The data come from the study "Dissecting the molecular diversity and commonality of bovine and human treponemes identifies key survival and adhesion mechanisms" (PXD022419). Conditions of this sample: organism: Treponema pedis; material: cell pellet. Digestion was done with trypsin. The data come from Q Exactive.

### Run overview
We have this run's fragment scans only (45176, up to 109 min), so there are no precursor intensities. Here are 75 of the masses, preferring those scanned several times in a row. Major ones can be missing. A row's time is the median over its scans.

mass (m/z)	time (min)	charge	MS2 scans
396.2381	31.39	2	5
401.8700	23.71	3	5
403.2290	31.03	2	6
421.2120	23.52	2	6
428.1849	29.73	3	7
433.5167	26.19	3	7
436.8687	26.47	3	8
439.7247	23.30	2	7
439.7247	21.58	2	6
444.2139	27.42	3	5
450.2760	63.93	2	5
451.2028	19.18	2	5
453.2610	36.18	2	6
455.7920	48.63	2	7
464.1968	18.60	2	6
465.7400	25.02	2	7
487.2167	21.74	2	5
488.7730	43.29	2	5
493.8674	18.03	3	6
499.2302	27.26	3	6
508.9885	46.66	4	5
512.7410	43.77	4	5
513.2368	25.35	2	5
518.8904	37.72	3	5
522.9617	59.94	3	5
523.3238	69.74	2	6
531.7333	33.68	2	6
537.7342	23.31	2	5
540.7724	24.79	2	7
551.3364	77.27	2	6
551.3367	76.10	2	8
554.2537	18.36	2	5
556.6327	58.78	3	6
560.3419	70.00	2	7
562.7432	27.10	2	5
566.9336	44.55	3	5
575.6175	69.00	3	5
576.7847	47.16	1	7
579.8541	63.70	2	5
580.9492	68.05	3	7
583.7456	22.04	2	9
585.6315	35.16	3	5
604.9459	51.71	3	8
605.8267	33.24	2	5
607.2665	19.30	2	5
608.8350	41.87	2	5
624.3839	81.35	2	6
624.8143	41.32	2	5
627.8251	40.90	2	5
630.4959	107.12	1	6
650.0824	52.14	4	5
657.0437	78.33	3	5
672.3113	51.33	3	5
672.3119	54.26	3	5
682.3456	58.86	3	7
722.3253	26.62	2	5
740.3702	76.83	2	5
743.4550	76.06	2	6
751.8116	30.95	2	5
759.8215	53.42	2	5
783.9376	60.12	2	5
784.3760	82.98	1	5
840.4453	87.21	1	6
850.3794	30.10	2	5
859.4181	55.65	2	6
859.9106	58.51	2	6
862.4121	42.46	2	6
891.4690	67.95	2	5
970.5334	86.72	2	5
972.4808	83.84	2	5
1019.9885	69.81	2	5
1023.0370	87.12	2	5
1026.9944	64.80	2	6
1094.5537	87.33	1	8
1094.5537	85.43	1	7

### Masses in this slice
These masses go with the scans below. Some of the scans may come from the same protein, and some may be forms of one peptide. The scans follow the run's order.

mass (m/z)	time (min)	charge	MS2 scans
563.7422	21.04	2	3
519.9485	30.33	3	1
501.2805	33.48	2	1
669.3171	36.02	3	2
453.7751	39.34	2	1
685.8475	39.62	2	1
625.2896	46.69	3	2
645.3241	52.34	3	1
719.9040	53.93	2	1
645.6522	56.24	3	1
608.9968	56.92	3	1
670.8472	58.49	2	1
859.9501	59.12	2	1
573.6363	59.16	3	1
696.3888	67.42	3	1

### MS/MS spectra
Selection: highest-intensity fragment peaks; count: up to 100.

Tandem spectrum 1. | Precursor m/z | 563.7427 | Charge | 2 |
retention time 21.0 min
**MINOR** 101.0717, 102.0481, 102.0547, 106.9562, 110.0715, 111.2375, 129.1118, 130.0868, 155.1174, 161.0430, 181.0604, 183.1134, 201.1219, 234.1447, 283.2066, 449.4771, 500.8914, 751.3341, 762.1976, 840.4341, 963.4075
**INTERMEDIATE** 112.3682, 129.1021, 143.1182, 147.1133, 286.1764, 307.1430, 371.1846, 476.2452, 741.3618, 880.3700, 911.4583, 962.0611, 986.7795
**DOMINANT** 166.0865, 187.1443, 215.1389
Ion assignments: y1 = 147.1133 | y2 = 234.1447 | y6 = 751.3341 | y7 = 880.3700 | y1-H2O = 129.1021 | y1-NH3 = 130.0868 | y8-CH4SO = 963.4075 | b2-CH4SO = 183.1134 | E immonium = 102.0547
Best candidate: VM[+15.9949]EEC[+57.0215]LDSK
Confidence: fairly confident, 85%
Protein: Glucose-1-phosphate adenylyltransferase (glgC, S6A0Z5, Treponema pedis)

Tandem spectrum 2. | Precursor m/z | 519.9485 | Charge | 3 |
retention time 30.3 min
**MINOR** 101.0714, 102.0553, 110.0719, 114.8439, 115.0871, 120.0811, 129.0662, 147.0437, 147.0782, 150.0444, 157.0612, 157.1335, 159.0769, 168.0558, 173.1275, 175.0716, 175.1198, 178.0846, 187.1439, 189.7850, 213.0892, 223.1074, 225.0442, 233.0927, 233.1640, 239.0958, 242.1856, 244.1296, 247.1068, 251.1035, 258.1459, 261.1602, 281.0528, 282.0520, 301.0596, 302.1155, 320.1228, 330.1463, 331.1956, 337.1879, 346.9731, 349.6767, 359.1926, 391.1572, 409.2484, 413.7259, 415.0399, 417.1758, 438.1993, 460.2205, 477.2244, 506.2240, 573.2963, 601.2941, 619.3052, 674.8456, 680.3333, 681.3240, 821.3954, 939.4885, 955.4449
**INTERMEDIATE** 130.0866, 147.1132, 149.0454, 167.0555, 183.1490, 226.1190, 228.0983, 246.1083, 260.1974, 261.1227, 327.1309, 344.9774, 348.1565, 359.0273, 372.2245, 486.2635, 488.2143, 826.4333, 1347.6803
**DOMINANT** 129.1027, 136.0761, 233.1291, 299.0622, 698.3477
Ion assignments: y1 = 147.1132 | y3 = 372.2245 | y4 = 486.2635 | y5 = 601.2941 | y6 = 698.3477 | y6 2+ = 349.6767 | y7 = 826.4333 | y7 2+ = 413.7259 | y12 = 1347.6803 | b6 = 619.3052 | y1-H2O = 129.1027 | y1-NH3 = 130.0866 | y2-NH3 = 258.1459 | y6-H2O = 680.3333 | y6-NH3 = 681.3240 | a2 = 183.1490 | int(SSA-H2O) = 228.0983 | int(SSA) = 246.1083 | int(PDN) = 327.1309 | int(PYS-H2O) = 330.1463 | int(PYS) = 348.1565 | int(SSAI) = 359.1926 | int(PYSSA) = 506.2240 | Q immonium = 101.0714 | Y immonium = 136.0761
Best candidate: IPYSSAIKPDNPQK
Confidence: confident, 99%
Protein: Glucose-1-phosphate adenylyltransferase (glgC, S6A0Z5, Treponema pedis)

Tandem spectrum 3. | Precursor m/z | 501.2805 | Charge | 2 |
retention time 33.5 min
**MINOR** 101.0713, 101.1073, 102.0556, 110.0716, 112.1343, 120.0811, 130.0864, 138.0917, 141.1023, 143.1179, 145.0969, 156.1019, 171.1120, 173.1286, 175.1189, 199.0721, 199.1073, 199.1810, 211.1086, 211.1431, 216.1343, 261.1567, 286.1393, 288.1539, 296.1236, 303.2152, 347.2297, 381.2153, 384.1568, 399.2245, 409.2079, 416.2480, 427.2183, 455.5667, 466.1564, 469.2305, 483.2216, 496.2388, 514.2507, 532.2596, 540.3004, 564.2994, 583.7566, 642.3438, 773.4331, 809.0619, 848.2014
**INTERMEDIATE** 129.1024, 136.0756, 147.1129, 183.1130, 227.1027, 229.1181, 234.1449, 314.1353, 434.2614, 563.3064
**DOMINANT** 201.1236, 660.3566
Ion assignments: y1 = 147.1129 | y2 = 234.1449 | y3 = 347.2297 | y4 = 434.2614 | y5 = 563.3064 | y6 = 660.3566 | b2 = 229.1181 | y1-H2O = 129.1024 | y1-NH3 = 130.0864 | y2-H2O = 216.1343 | y4-H2O = 416.2480 | y6-H2O = 642.3438 | b2-H2O = 211.1086 | a1 = 102.0556 | a2 = 201.1236 | int(PE-CO) = 199.1073 | int(IP) = 211.1431 | int(PE) = 227.1027 | int(SLS) = 288.1539 | int(PES-H2O) = 296.1236 | int(PES) = 314.1353 | int(IPES) = 427.2183 | int(PESLS) = 514.2507 | K immonium = 101.1073
Best candidate: EVIPESLSK
Confidence: confident, 99%
Protein: Glucose-1-phosphate adenylyltransferase (glgC, S6A0Z5, Treponema pedis)

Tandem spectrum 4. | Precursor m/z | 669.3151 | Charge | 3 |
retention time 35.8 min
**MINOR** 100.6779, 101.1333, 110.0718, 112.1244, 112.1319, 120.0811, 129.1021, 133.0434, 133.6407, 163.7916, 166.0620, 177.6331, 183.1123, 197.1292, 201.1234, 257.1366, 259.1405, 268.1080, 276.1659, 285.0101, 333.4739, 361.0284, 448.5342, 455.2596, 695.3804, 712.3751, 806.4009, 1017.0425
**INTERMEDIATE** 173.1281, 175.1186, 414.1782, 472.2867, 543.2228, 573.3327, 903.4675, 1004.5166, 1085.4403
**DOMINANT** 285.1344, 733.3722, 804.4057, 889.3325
Ion assignments: y1 = 175.1186 | y2 = 276.1659 | y4 = 472.2867 | y5 = 573.3327 | y6 = 733.3722 | y7 = 804.4057 | y8 = 903.4675 | y9 = 1004.5166 | b2 = 285.1344 | b3 = 414.1782 | b4 = 543.2228 | b8 = 889.3325 | y2-NH3 = 259.1405 | y4-NH3 = 455.2596 | b10-H2O = 1085.4403 | a2 = 257.1366 | int(TV-CO) = 173.1281 | int(TV-H2O) = 183.1123 | int(PV) = 197.1292 | int(TV) = 201.1234 | H immonium = 110.0718 | F immonium = 120.0811 | C(cam) immonium = 133.0434
Best candidate: FHEESGSDITVAC[+57.0215]TPVTR
Confidence: confident, 99%
Protein: Glucose-1-phosphate adenylyltransferase (glgC, S6A0Z5, Treponema pedis)

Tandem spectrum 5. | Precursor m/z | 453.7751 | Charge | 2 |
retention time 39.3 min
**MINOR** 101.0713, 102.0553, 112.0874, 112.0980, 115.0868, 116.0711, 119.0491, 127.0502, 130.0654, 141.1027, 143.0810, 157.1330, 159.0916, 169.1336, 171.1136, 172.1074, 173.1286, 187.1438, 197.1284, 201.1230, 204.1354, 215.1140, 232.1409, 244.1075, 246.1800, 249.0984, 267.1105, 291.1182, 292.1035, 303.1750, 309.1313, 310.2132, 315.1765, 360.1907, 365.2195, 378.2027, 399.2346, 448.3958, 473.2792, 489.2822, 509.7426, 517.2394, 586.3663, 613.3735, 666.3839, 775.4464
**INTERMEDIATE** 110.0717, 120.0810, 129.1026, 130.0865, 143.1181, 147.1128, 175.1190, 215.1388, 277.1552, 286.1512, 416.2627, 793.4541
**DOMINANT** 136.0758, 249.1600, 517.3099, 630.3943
Ion assignments: y1 = 175.1190 | y2 = 232.1409 | y3 = 303.1750 | y4 = 416.2627 | y5 = 517.3099 | y6 = 630.3943 | y7 = 793.4541 | b2 = 277.1552 | y2-NH3 = 215.1140 | y3-NH3 = 286.1512 | y4-NH3 = 399.2346 | y6-NH3 = 613.3735 | y7-H2O = 775.4464 | b4-H2O = 473.2792 | b5-H2O = 586.3663 | a2 = 249.1600 | int(IT-CO) = 187.1438 | int(IT-H2O) = 197.1284 | int(IT) = 215.1388 | int(YIT-H2O) = 360.1907 | int(YIT) = 378.2027 | R-NH3 immonium = 112.0874 | Y immonium = 136.0758
Best candidate: IYITIAGR
Confidence: confident, 99%
Protein: Phosphoribosylaminoimidazole carboxylase (purE, S5ZWZ9, Treponema pedis)

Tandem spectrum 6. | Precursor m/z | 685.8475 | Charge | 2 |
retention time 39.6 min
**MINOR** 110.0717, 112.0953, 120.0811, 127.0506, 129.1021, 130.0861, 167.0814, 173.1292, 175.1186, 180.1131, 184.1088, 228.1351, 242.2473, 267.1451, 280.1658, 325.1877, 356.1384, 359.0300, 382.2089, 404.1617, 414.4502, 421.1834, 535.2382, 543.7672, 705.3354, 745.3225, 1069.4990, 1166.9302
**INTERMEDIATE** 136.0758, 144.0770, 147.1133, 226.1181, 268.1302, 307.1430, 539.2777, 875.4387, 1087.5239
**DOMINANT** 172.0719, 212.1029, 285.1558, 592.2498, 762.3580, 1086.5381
Ion assignments: y1 = 147.1133 | y2 = 307.1430 | y3 = 421.1834 | y4 = 535.2382 | y5 = 592.2498 | y6 = 705.3354 | y7 = 762.3580 | y8 = 875.4387 | y10 = 1086.5381 | y10 2+ = 543.7672 | b2 = 172.0719 | b3 = 285.1558 | b4 = 382.2089 | y1-H2O = 129.1021 | y1-NH3 = 130.0861 | y3-NH3 = 404.1617 | y7-NH3 = 745.3225 | y10-NH3 = 1069.4990 | b3-H2O = 267.1451 | b3-NH3 = 268.1302 | a2 = 144.0770 | int(PN-CO) = 184.1088 | int(PN) = 212.1029 | int(NI) = 228.1351 | int(LPN) = 325.1877
Best candidate: NGLPNIGIGNNC[+57.0215]K
Confidence: confident, 99%
Protein: Glucose-1-phosphate adenylyltransferase (glgC, S6A0Z5, Treponema pedis)

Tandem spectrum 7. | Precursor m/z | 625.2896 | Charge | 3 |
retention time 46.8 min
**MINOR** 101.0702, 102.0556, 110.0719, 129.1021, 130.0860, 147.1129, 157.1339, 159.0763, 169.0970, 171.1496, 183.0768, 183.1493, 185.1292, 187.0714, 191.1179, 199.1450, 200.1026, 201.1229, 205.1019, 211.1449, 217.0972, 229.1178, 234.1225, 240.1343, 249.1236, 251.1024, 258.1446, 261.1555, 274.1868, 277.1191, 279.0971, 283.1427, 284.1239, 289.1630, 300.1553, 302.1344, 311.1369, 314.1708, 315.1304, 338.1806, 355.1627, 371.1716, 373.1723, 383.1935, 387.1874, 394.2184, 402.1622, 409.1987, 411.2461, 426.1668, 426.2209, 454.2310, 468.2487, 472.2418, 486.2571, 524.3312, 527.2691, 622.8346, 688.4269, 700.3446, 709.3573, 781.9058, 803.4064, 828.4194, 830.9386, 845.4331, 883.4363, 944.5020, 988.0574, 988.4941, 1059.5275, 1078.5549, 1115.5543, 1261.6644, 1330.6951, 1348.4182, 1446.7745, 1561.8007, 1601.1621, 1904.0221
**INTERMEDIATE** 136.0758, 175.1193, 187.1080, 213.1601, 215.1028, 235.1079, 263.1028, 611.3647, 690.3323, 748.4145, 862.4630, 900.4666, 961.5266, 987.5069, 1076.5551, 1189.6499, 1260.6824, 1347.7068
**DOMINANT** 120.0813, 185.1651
Ion assignments: y1 = 175.1193 | y2 = 289.1630 | y3 = 426.2209 | y4 = 527.2691 | y5 = 690.3323 | y6 = 803.4064 | y7 = 900.4666 | y8 = 987.5069 | y9 = 1115.5543 | b2 = 263.1028 | y3-NH3 = 409.1987 | y3-NH3 2+ = 205.1019 | y7-NH3 = 883.4363 | a2 = 235.1079 | int(DAQ) = 315.1304 | int(DAQS) = 402.1622 | int(DFY) = 426.1668 | Q immonium = 101.0702 | H immonium = 110.0719 | F immonium = 120.0813 | Y immonium = 136.0758
Best candidate: FDFYDAQSPIYTHNR
Confidence: confident, 99%
Protein: Glucose-1-phosphate adenylyltransferase (glgC, S6A0Z5, Treponema pedis)
Likely also present: IVVDVSALDVNHSLHVR (3+), giving b2 = 213.1601 | y2 = 274.1868 | y3 = 411.2461 | y4 = 524.3312 | y5 = 611.3647 | y7 = 862.4630 | y8 = 961.5266 | y9 = 1076.5551 | y10 = 1189.6499 | y11 = 1260.6824 | y12 = 1347.7068 | y13 = 1446.7745 | y14 = 1561.8007

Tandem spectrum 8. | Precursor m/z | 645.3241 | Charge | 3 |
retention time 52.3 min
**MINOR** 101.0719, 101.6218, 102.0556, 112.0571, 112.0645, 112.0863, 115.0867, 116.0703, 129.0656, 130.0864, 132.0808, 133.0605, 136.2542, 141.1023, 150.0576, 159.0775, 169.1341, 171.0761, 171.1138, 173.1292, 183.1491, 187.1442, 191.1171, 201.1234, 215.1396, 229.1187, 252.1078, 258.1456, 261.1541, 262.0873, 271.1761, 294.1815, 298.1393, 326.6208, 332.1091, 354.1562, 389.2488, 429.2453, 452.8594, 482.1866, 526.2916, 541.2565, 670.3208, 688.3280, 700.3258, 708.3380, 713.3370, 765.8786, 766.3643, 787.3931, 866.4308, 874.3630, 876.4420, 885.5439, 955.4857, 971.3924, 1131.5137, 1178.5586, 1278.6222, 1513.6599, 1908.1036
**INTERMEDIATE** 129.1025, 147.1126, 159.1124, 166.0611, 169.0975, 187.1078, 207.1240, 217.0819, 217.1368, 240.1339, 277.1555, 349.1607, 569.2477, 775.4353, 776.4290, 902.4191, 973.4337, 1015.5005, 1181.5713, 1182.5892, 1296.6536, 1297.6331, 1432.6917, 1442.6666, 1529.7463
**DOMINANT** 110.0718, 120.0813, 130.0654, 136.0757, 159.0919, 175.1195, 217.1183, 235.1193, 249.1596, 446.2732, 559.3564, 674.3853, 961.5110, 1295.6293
Ion assignments: y1 = 175.1195 | y3 = 389.2488 | y4 = 446.2732 | y5 = 559.3564 | y6 = 674.3853 | y7 = 775.4353 | y8 = 961.5110 | y11 = 1295.6293 | y12 = 1432.6917 | y13 = 1529.7463 | b2 = 187.1078 | b3 = 258.1456 | y2-NH3 = 271.1761 | y4-NH3 = 429.2453 | y11-NH3 = 1278.6222 | y12-NH3 2+ = 708.3380 | b2-H2O = 169.0975 | b3-H2O = 240.1339 | a2 = 159.1124 | int(SA) = 159.0775 | int(IG) = 171.1138 | int(TI-CO) = 187.1442 | int(DI-CO) = 201.1234 | int(PH-CO) = 207.1240 | int(TI) = 215.1396 | int(TD) = 217.0819 | int(DI) = 229.1187 | int(PH) = 235.1193 | int(HN) = 252.1078 | int(PHN) = 349.1607 | int(PHNGY) = 569.2477 | H immonium = 110.0718 | R-NH3 immonium = 112.0863 | F immonium = 120.0813 | Y immonium = 136.0757 | W immonium = 159.0919
Best candidate: VSAFPHNGYWTDIGTIR
Confidence: confident, 99%
Protein: Glucose-1-phosphate adenylyltransferase (glgC, S6A0Z5, Treponema pedis)

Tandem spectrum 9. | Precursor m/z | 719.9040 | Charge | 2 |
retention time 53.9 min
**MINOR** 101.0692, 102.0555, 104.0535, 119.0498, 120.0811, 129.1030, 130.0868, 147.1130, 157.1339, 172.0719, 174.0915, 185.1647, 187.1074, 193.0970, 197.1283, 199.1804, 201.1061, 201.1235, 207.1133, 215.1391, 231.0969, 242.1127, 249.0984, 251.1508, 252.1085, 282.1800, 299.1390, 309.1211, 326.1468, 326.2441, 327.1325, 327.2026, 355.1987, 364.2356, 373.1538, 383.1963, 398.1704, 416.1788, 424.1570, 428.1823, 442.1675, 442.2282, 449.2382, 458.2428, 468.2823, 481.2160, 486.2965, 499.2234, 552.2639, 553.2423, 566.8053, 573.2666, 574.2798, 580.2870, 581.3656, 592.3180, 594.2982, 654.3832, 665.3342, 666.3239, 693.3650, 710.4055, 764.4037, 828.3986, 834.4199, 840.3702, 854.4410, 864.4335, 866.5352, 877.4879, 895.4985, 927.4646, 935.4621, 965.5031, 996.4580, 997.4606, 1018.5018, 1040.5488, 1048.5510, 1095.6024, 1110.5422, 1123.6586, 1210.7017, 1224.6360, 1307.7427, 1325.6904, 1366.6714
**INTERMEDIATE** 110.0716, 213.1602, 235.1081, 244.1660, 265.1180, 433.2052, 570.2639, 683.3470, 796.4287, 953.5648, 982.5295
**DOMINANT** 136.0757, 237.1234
Ion assignments: y1 = 147.1130 | y2 = 244.1660 | y4 = 486.2965 | y8 = 866.5352 | y9 = 953.5648 | y11 = 1123.6586 | y12 = 1210.7017 | y13 = 1307.7427 | y13 2+ = 654.3832 | b4 = 373.1538 | b6 = 573.2666 | b9 = 854.4410 | y1-H2O = 129.1030 | y1-NH3 = 130.0868 | y3-H2O = 355.1987 | y4-H2O = 468.2823 | a2 = 201.1061 | E immonium = 102.0555 | M immonium = 104.0535
Best candidate: MPSGISPALVLEPK
Confidence: fairly confident, 90%
Protein: Phosphoribosylaminoimidazole carboxylase (purE, S5ZWZ9, Treponema pedis)
Likely also present: TYYAITNQHVIGNATEISVILHNGDK (4+), giving b2 = 265.1180 | b3 = 428.1823 | y4 = 433.2052 | y5 = 570.2639 | y6 = 683.3470 | y7 = 796.4287 | y8 = 895.4985 | y9 = 982.5295

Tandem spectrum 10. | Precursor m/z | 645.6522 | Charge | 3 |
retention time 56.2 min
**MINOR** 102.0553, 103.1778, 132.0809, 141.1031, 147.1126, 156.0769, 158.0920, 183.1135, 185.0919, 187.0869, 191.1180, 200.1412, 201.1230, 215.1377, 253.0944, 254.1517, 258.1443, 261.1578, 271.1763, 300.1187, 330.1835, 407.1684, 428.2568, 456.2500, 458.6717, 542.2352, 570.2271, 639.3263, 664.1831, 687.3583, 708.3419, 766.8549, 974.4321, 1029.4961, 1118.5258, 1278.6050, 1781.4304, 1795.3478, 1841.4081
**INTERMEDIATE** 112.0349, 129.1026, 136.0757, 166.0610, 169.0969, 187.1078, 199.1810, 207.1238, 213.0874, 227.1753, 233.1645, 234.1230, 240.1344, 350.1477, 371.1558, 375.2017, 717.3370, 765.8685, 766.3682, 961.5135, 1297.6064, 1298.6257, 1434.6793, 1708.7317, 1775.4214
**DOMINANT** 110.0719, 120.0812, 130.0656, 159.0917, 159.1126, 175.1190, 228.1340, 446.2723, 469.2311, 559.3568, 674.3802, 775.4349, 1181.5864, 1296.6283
Compared with scan 8, this peptide measures about 0.98 Da heavier. Recurring here: scan 8's b2, b3, y1, y4, y5, y6, y7 and y8. Moved by the same mass: scan 8's y11 to 1296.6283.
Ion assignments: y1 = 175.1190 | y4 = 446.2723 | y5 = 559.3568 | y6 = 674.3802 | y7 = 775.4349 | y8 = 961.5135 | y10 = 1181.5864 | y11 = 1296.6283 | y12 2+ = 717.3370 | y13 2+ = 765.8685 | b2 = 187.1078 | b3 = 258.1443 | b6 = 639.3263 | b9 = 974.4321 | y1-NH3 = 158.0920 | y2-NH3 = 271.1763 | y4-H2O = 428.2568 | y11-H2O = 1278.6050 | y12-H2O 2+ = 708.3419 | b2-H2O = 169.0969 | b3-H2O = 240.1344 | a2 = 159.1126 | int(TI) = 215.1377 | int(HN[+0.9840]) = 253.0944 | int(YW) = 350.1477 | int(GYW) = 407.1684 | int(PHN[+0.9840]GY) = 570.2271 | H immonium = 110.0719 | F immonium = 120.0812 | Y immonium = 136.0757 | W immonium = 159.0917
Best candidate: VSAFPHN[+0.9840]GYWTDIGTIR
Confidence: confident, 99%
Protein: Glucose-1-phosphate adenylyltransferase (glgC, S6A0Z5, Treponema pedis)

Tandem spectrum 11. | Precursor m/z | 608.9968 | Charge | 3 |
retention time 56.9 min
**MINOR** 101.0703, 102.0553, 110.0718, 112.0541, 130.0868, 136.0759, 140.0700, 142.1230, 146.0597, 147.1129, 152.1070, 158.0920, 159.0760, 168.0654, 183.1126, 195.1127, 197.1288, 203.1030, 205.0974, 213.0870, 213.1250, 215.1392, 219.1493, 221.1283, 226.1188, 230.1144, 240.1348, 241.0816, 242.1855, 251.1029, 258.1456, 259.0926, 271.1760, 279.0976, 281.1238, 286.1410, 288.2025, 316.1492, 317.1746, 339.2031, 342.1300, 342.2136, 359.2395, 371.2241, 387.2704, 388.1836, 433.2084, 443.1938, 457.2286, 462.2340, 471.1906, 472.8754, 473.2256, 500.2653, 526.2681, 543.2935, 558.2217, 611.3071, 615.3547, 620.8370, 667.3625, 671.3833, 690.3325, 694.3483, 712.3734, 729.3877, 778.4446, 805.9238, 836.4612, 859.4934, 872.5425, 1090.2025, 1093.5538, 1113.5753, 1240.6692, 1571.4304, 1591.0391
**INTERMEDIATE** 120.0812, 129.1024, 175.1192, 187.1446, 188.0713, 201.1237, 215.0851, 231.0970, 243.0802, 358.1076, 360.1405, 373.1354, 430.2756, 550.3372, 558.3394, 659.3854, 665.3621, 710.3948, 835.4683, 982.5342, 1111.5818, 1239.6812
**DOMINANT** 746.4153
Ion assignments: y1 = 175.1192 | y2 = 288.2025 | y3 = 387.2704 | y4 = 550.3372 | y5 = 665.3621 | y6 = 778.4446 | y7 = 835.4683 | y8 = 982.5342 | y9 = 1111.5818 | y10 = 1239.6812 | y13 2+ = 805.9238 | b2 = 215.1392 | b4 = 473.2256 | y1-NH3 = 158.0920 | y2-NH3 = 271.1760 | y9-H2O = 1093.5538 | b2-H2O = 197.1288 | a2 = 187.1446 | int(GID) = 286.1410 | int(TEE-H2O) = 342.1300 | int(TEE) = 360.1405 | int(FGID) = 433.2084 | int(KEFG) = 462.2340 | E immonium = 102.0553 | F immonium = 120.0812 | Y immonium = 136.0759
Best candidate: ITEELKEFGIDYVIR
Confidence: confident, 99%
Protein: Phosphoribosylaminoimidazole carboxylase (purE, S5ZWZ9, Treponema pedis)

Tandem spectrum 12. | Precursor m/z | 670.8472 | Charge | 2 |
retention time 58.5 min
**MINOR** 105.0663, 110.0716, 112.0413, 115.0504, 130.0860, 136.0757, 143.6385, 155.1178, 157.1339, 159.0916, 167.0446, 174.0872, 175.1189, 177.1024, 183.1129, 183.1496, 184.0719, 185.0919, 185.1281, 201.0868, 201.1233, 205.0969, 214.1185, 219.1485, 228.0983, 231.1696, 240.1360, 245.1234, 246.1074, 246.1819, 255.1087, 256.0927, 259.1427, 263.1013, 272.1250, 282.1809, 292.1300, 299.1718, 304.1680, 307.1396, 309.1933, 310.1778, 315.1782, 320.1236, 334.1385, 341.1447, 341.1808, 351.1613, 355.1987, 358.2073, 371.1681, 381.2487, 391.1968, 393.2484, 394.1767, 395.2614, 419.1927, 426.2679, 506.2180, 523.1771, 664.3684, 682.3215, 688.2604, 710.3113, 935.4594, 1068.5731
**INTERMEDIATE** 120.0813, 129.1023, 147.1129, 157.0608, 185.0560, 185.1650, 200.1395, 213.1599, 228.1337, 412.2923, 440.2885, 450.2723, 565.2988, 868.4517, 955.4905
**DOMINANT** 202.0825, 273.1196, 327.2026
Ion assignments: y1 = 147.1129 | y2 = 246.1819 | y3 = 393.2484 | y4 = 450.2723 | y5 = 565.2988 | y6 = 664.3684 | y8 = 868.4517 | y9 = 955.4905 | y10 = 1068.5731 | b2 = 202.0825 | b3 = 273.1196 | y1-H2O = 129.1023 | y1-NH3 = 130.0860 | b2-H2O = 184.0719 | b2-NH3 = 185.0560 | b3-H2O = 255.1087 | b3-NH3 = 256.0927 | a2 = 174.0872 | a3 = 245.1234 | int(AL-CO) = 157.1339 | int(GF-CO) = 177.1024 | int(LS-H2O) = 183.1129 | int(AL) = 185.1281 | int(LS) = 201.1233 | int(GF) = 205.0969 | int(VDG) = 272.1250 | int(SGF) = 292.1300 | int(NAL) = 299.1718 | int(GFV) = 304.1680 | int(DGF) = 320.1236 | int(SGFV) = 391.1968 | int(GFVD) = 419.1927 | F immonium = 120.0813
Best candidate: SNALSGFVDGFVK
Confidence: confident, 99%
Protein: Phosphoribosylaminoimidazole carboxylase (purE, S5ZWZ9, Treponema pedis)

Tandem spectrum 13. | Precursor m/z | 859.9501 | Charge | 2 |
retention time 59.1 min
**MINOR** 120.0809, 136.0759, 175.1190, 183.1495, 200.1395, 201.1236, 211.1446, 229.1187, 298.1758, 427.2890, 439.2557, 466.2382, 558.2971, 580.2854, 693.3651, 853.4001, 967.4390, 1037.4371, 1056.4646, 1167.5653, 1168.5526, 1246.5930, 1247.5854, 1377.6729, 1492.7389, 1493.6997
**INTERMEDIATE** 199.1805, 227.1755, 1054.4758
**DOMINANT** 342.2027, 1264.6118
Ion assignments: y1 = 175.1190 | y4 = 466.2382 | y5 = 580.2854 | y6 = 693.3651 | y7 = 853.4001 | y8 = 967.4390 | y9 = 1054.4758 | y10 = 1167.5653 | y11 = 1264.6118 | y13 = 1492.7389 | b2 = 227.1755 | b3 = 342.2027 | y9-NH3 = 1037.4371 | y11-H2O = 1246.5930 | y11-NH3 = 1247.5854 | a2 = 199.1805 | int(IP-CO) = 183.1495 | int(LS) = 201.1236 | int(IP) = 211.1446 | int(ID) = 229.1187 | int(PLS) = 298.1758 | int(IDIP) = 439.2557 | F immonium = 120.0809
Best candidate: IIDIPLSNC[+57.0215]INSGFR
Confidence: confident, 99%
Protein: Glucose-1-phosphate adenylyltransferase (glgC, S6A0Z5, Treponema pedis)

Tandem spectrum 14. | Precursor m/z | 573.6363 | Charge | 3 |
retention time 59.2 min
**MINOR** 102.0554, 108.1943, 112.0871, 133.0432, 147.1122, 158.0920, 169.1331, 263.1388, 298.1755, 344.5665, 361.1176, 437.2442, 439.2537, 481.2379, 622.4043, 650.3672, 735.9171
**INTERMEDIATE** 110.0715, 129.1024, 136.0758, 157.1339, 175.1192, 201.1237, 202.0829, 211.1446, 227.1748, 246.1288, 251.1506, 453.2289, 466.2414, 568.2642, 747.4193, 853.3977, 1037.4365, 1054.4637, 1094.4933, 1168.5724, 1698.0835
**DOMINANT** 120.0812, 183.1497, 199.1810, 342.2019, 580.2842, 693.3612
The same neutral mass as scan 13, in a different charge state and at about the same time. Shared peaks include scan 13's b2, b3, y1, y4, y5, y6, y7 and y9.
Ion assignments: y1 = 175.1192 | y4 = 466.2414 | y5 = 580.2842 | y6 = 693.3612 | y7 = 853.3977 | y9 = 1054.4637 | b2 = 227.1748 | b3 = 342.2019 | y1-NH3 = 158.0920 | y9-NH3 = 1037.4365 | a2 = 199.1810 | int(IP-CO) = 183.1497 | int(LS) = 201.1237 | int(SN) = 202.0829 | int(IP) = 211.1446 | int(PLS) = 298.1755 | int(IDIP) = 439.2537 | R-NH3 immonium = 112.0871 | F immonium = 120.0812 | C(cam) immonium = 133.0432
Best candidate: IIDIPLSNC[+57.0215]INSGFR
Confidence: confident, 99%
Protein: Glucose-1-phosphate adenylyltransferase (glgC, S6A0Z5, Treponema pedis)

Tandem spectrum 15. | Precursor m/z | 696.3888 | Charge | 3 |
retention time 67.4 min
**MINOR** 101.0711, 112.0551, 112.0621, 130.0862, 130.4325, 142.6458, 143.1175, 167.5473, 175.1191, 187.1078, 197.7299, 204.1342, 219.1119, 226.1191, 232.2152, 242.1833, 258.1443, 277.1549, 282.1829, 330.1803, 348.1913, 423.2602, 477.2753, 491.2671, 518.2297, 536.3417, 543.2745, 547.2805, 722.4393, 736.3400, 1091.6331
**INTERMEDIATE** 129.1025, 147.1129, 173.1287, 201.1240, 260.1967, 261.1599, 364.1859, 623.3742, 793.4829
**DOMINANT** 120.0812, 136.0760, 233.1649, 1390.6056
Ion assignments: y1 = 147.1129 | y2 = 260.1967 | y3 = 423.2602 | y4 = 536.3417 | y5 = 623.3742 | y6 = 722.4393 | y7 = 793.4829 | y10 = 1091.6331 | b2 = 261.1599 | b3 = 348.1913 | y1-H2O = 129.1025 | y1-NH3 = 130.0862 | b3-H2O = 330.1803 | a2 = 233.1649 | int(SL-CO) = 173.1287 | int(VS) = 187.1078 | int(SL) = 201.1240 | int(KE) = 258.1443 | int(LY) = 277.1549 | int(SLY) = 364.1859 | Q immonium = 101.0711 | F immonium = 120.0812 | Y immonium = 136.0760
Best candidate: IFSLYDKEVAQAVSLYIK
Confidence: confident, 99%
Protein: Phosphoribosylaminoimidazole carboxylase (purE, S5ZWZ9, Treponema pedis)

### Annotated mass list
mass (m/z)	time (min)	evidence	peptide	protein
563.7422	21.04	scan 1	VM[+15.9949]EEC[+57.0215]LDSK	glgC
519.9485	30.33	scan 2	IPYSSAIKPDNPQK	glgC
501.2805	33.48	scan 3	EVIPESLSK	glgC
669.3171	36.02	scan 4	FHEESGSDITVAC[+57.0215]TPVTR	glgC
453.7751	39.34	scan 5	IYITIAGR	purE
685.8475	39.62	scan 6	NGLPNIGIGNNC[+57.0215]K	glgC
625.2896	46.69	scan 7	FDFYDAQSPIYTHNR	glgC
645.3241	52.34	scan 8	VSAFPHNGYWTDIGTIR	glgC
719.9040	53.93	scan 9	MPSGISPALVLEPK	purE
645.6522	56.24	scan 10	VSAFPHN[+0.9840]GYWTDIGTIR	glgC
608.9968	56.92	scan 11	ITEELKEFGIDYVIR	purE
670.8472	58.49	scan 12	SNALSGFVDGFVK	purE
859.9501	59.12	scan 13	IIDIPLSNC[+57.0215]INSGFR	glgC
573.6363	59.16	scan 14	IIDIPLSNC[+57.0215]INSGFR	glgC
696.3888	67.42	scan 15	IFSLYDKEVAQAVSLYIK	purE

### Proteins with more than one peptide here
- Scans 1, 2, 3, 4, 6, 7, 8, 10, 13 and 14: 8 peptides of Glucose-1-phosphate adenylyltransferase (glgC, S6A0Z5, Treponema pedis). These scans cover residues 50-64, 151-168, 203-216, 231-239, 246-254, 257-273, 289-303 and 371-383 of its 436 residues.
- Scans 5, 9, 11, 12 and 15: 5 peptides of Phosphoribosylaminoimidazole carboxylase (purE, S5ZWZ9, Treponema pedis). These scans cover residues 21-35, 61-81, 105-118 and 127-144 of its 163 residues.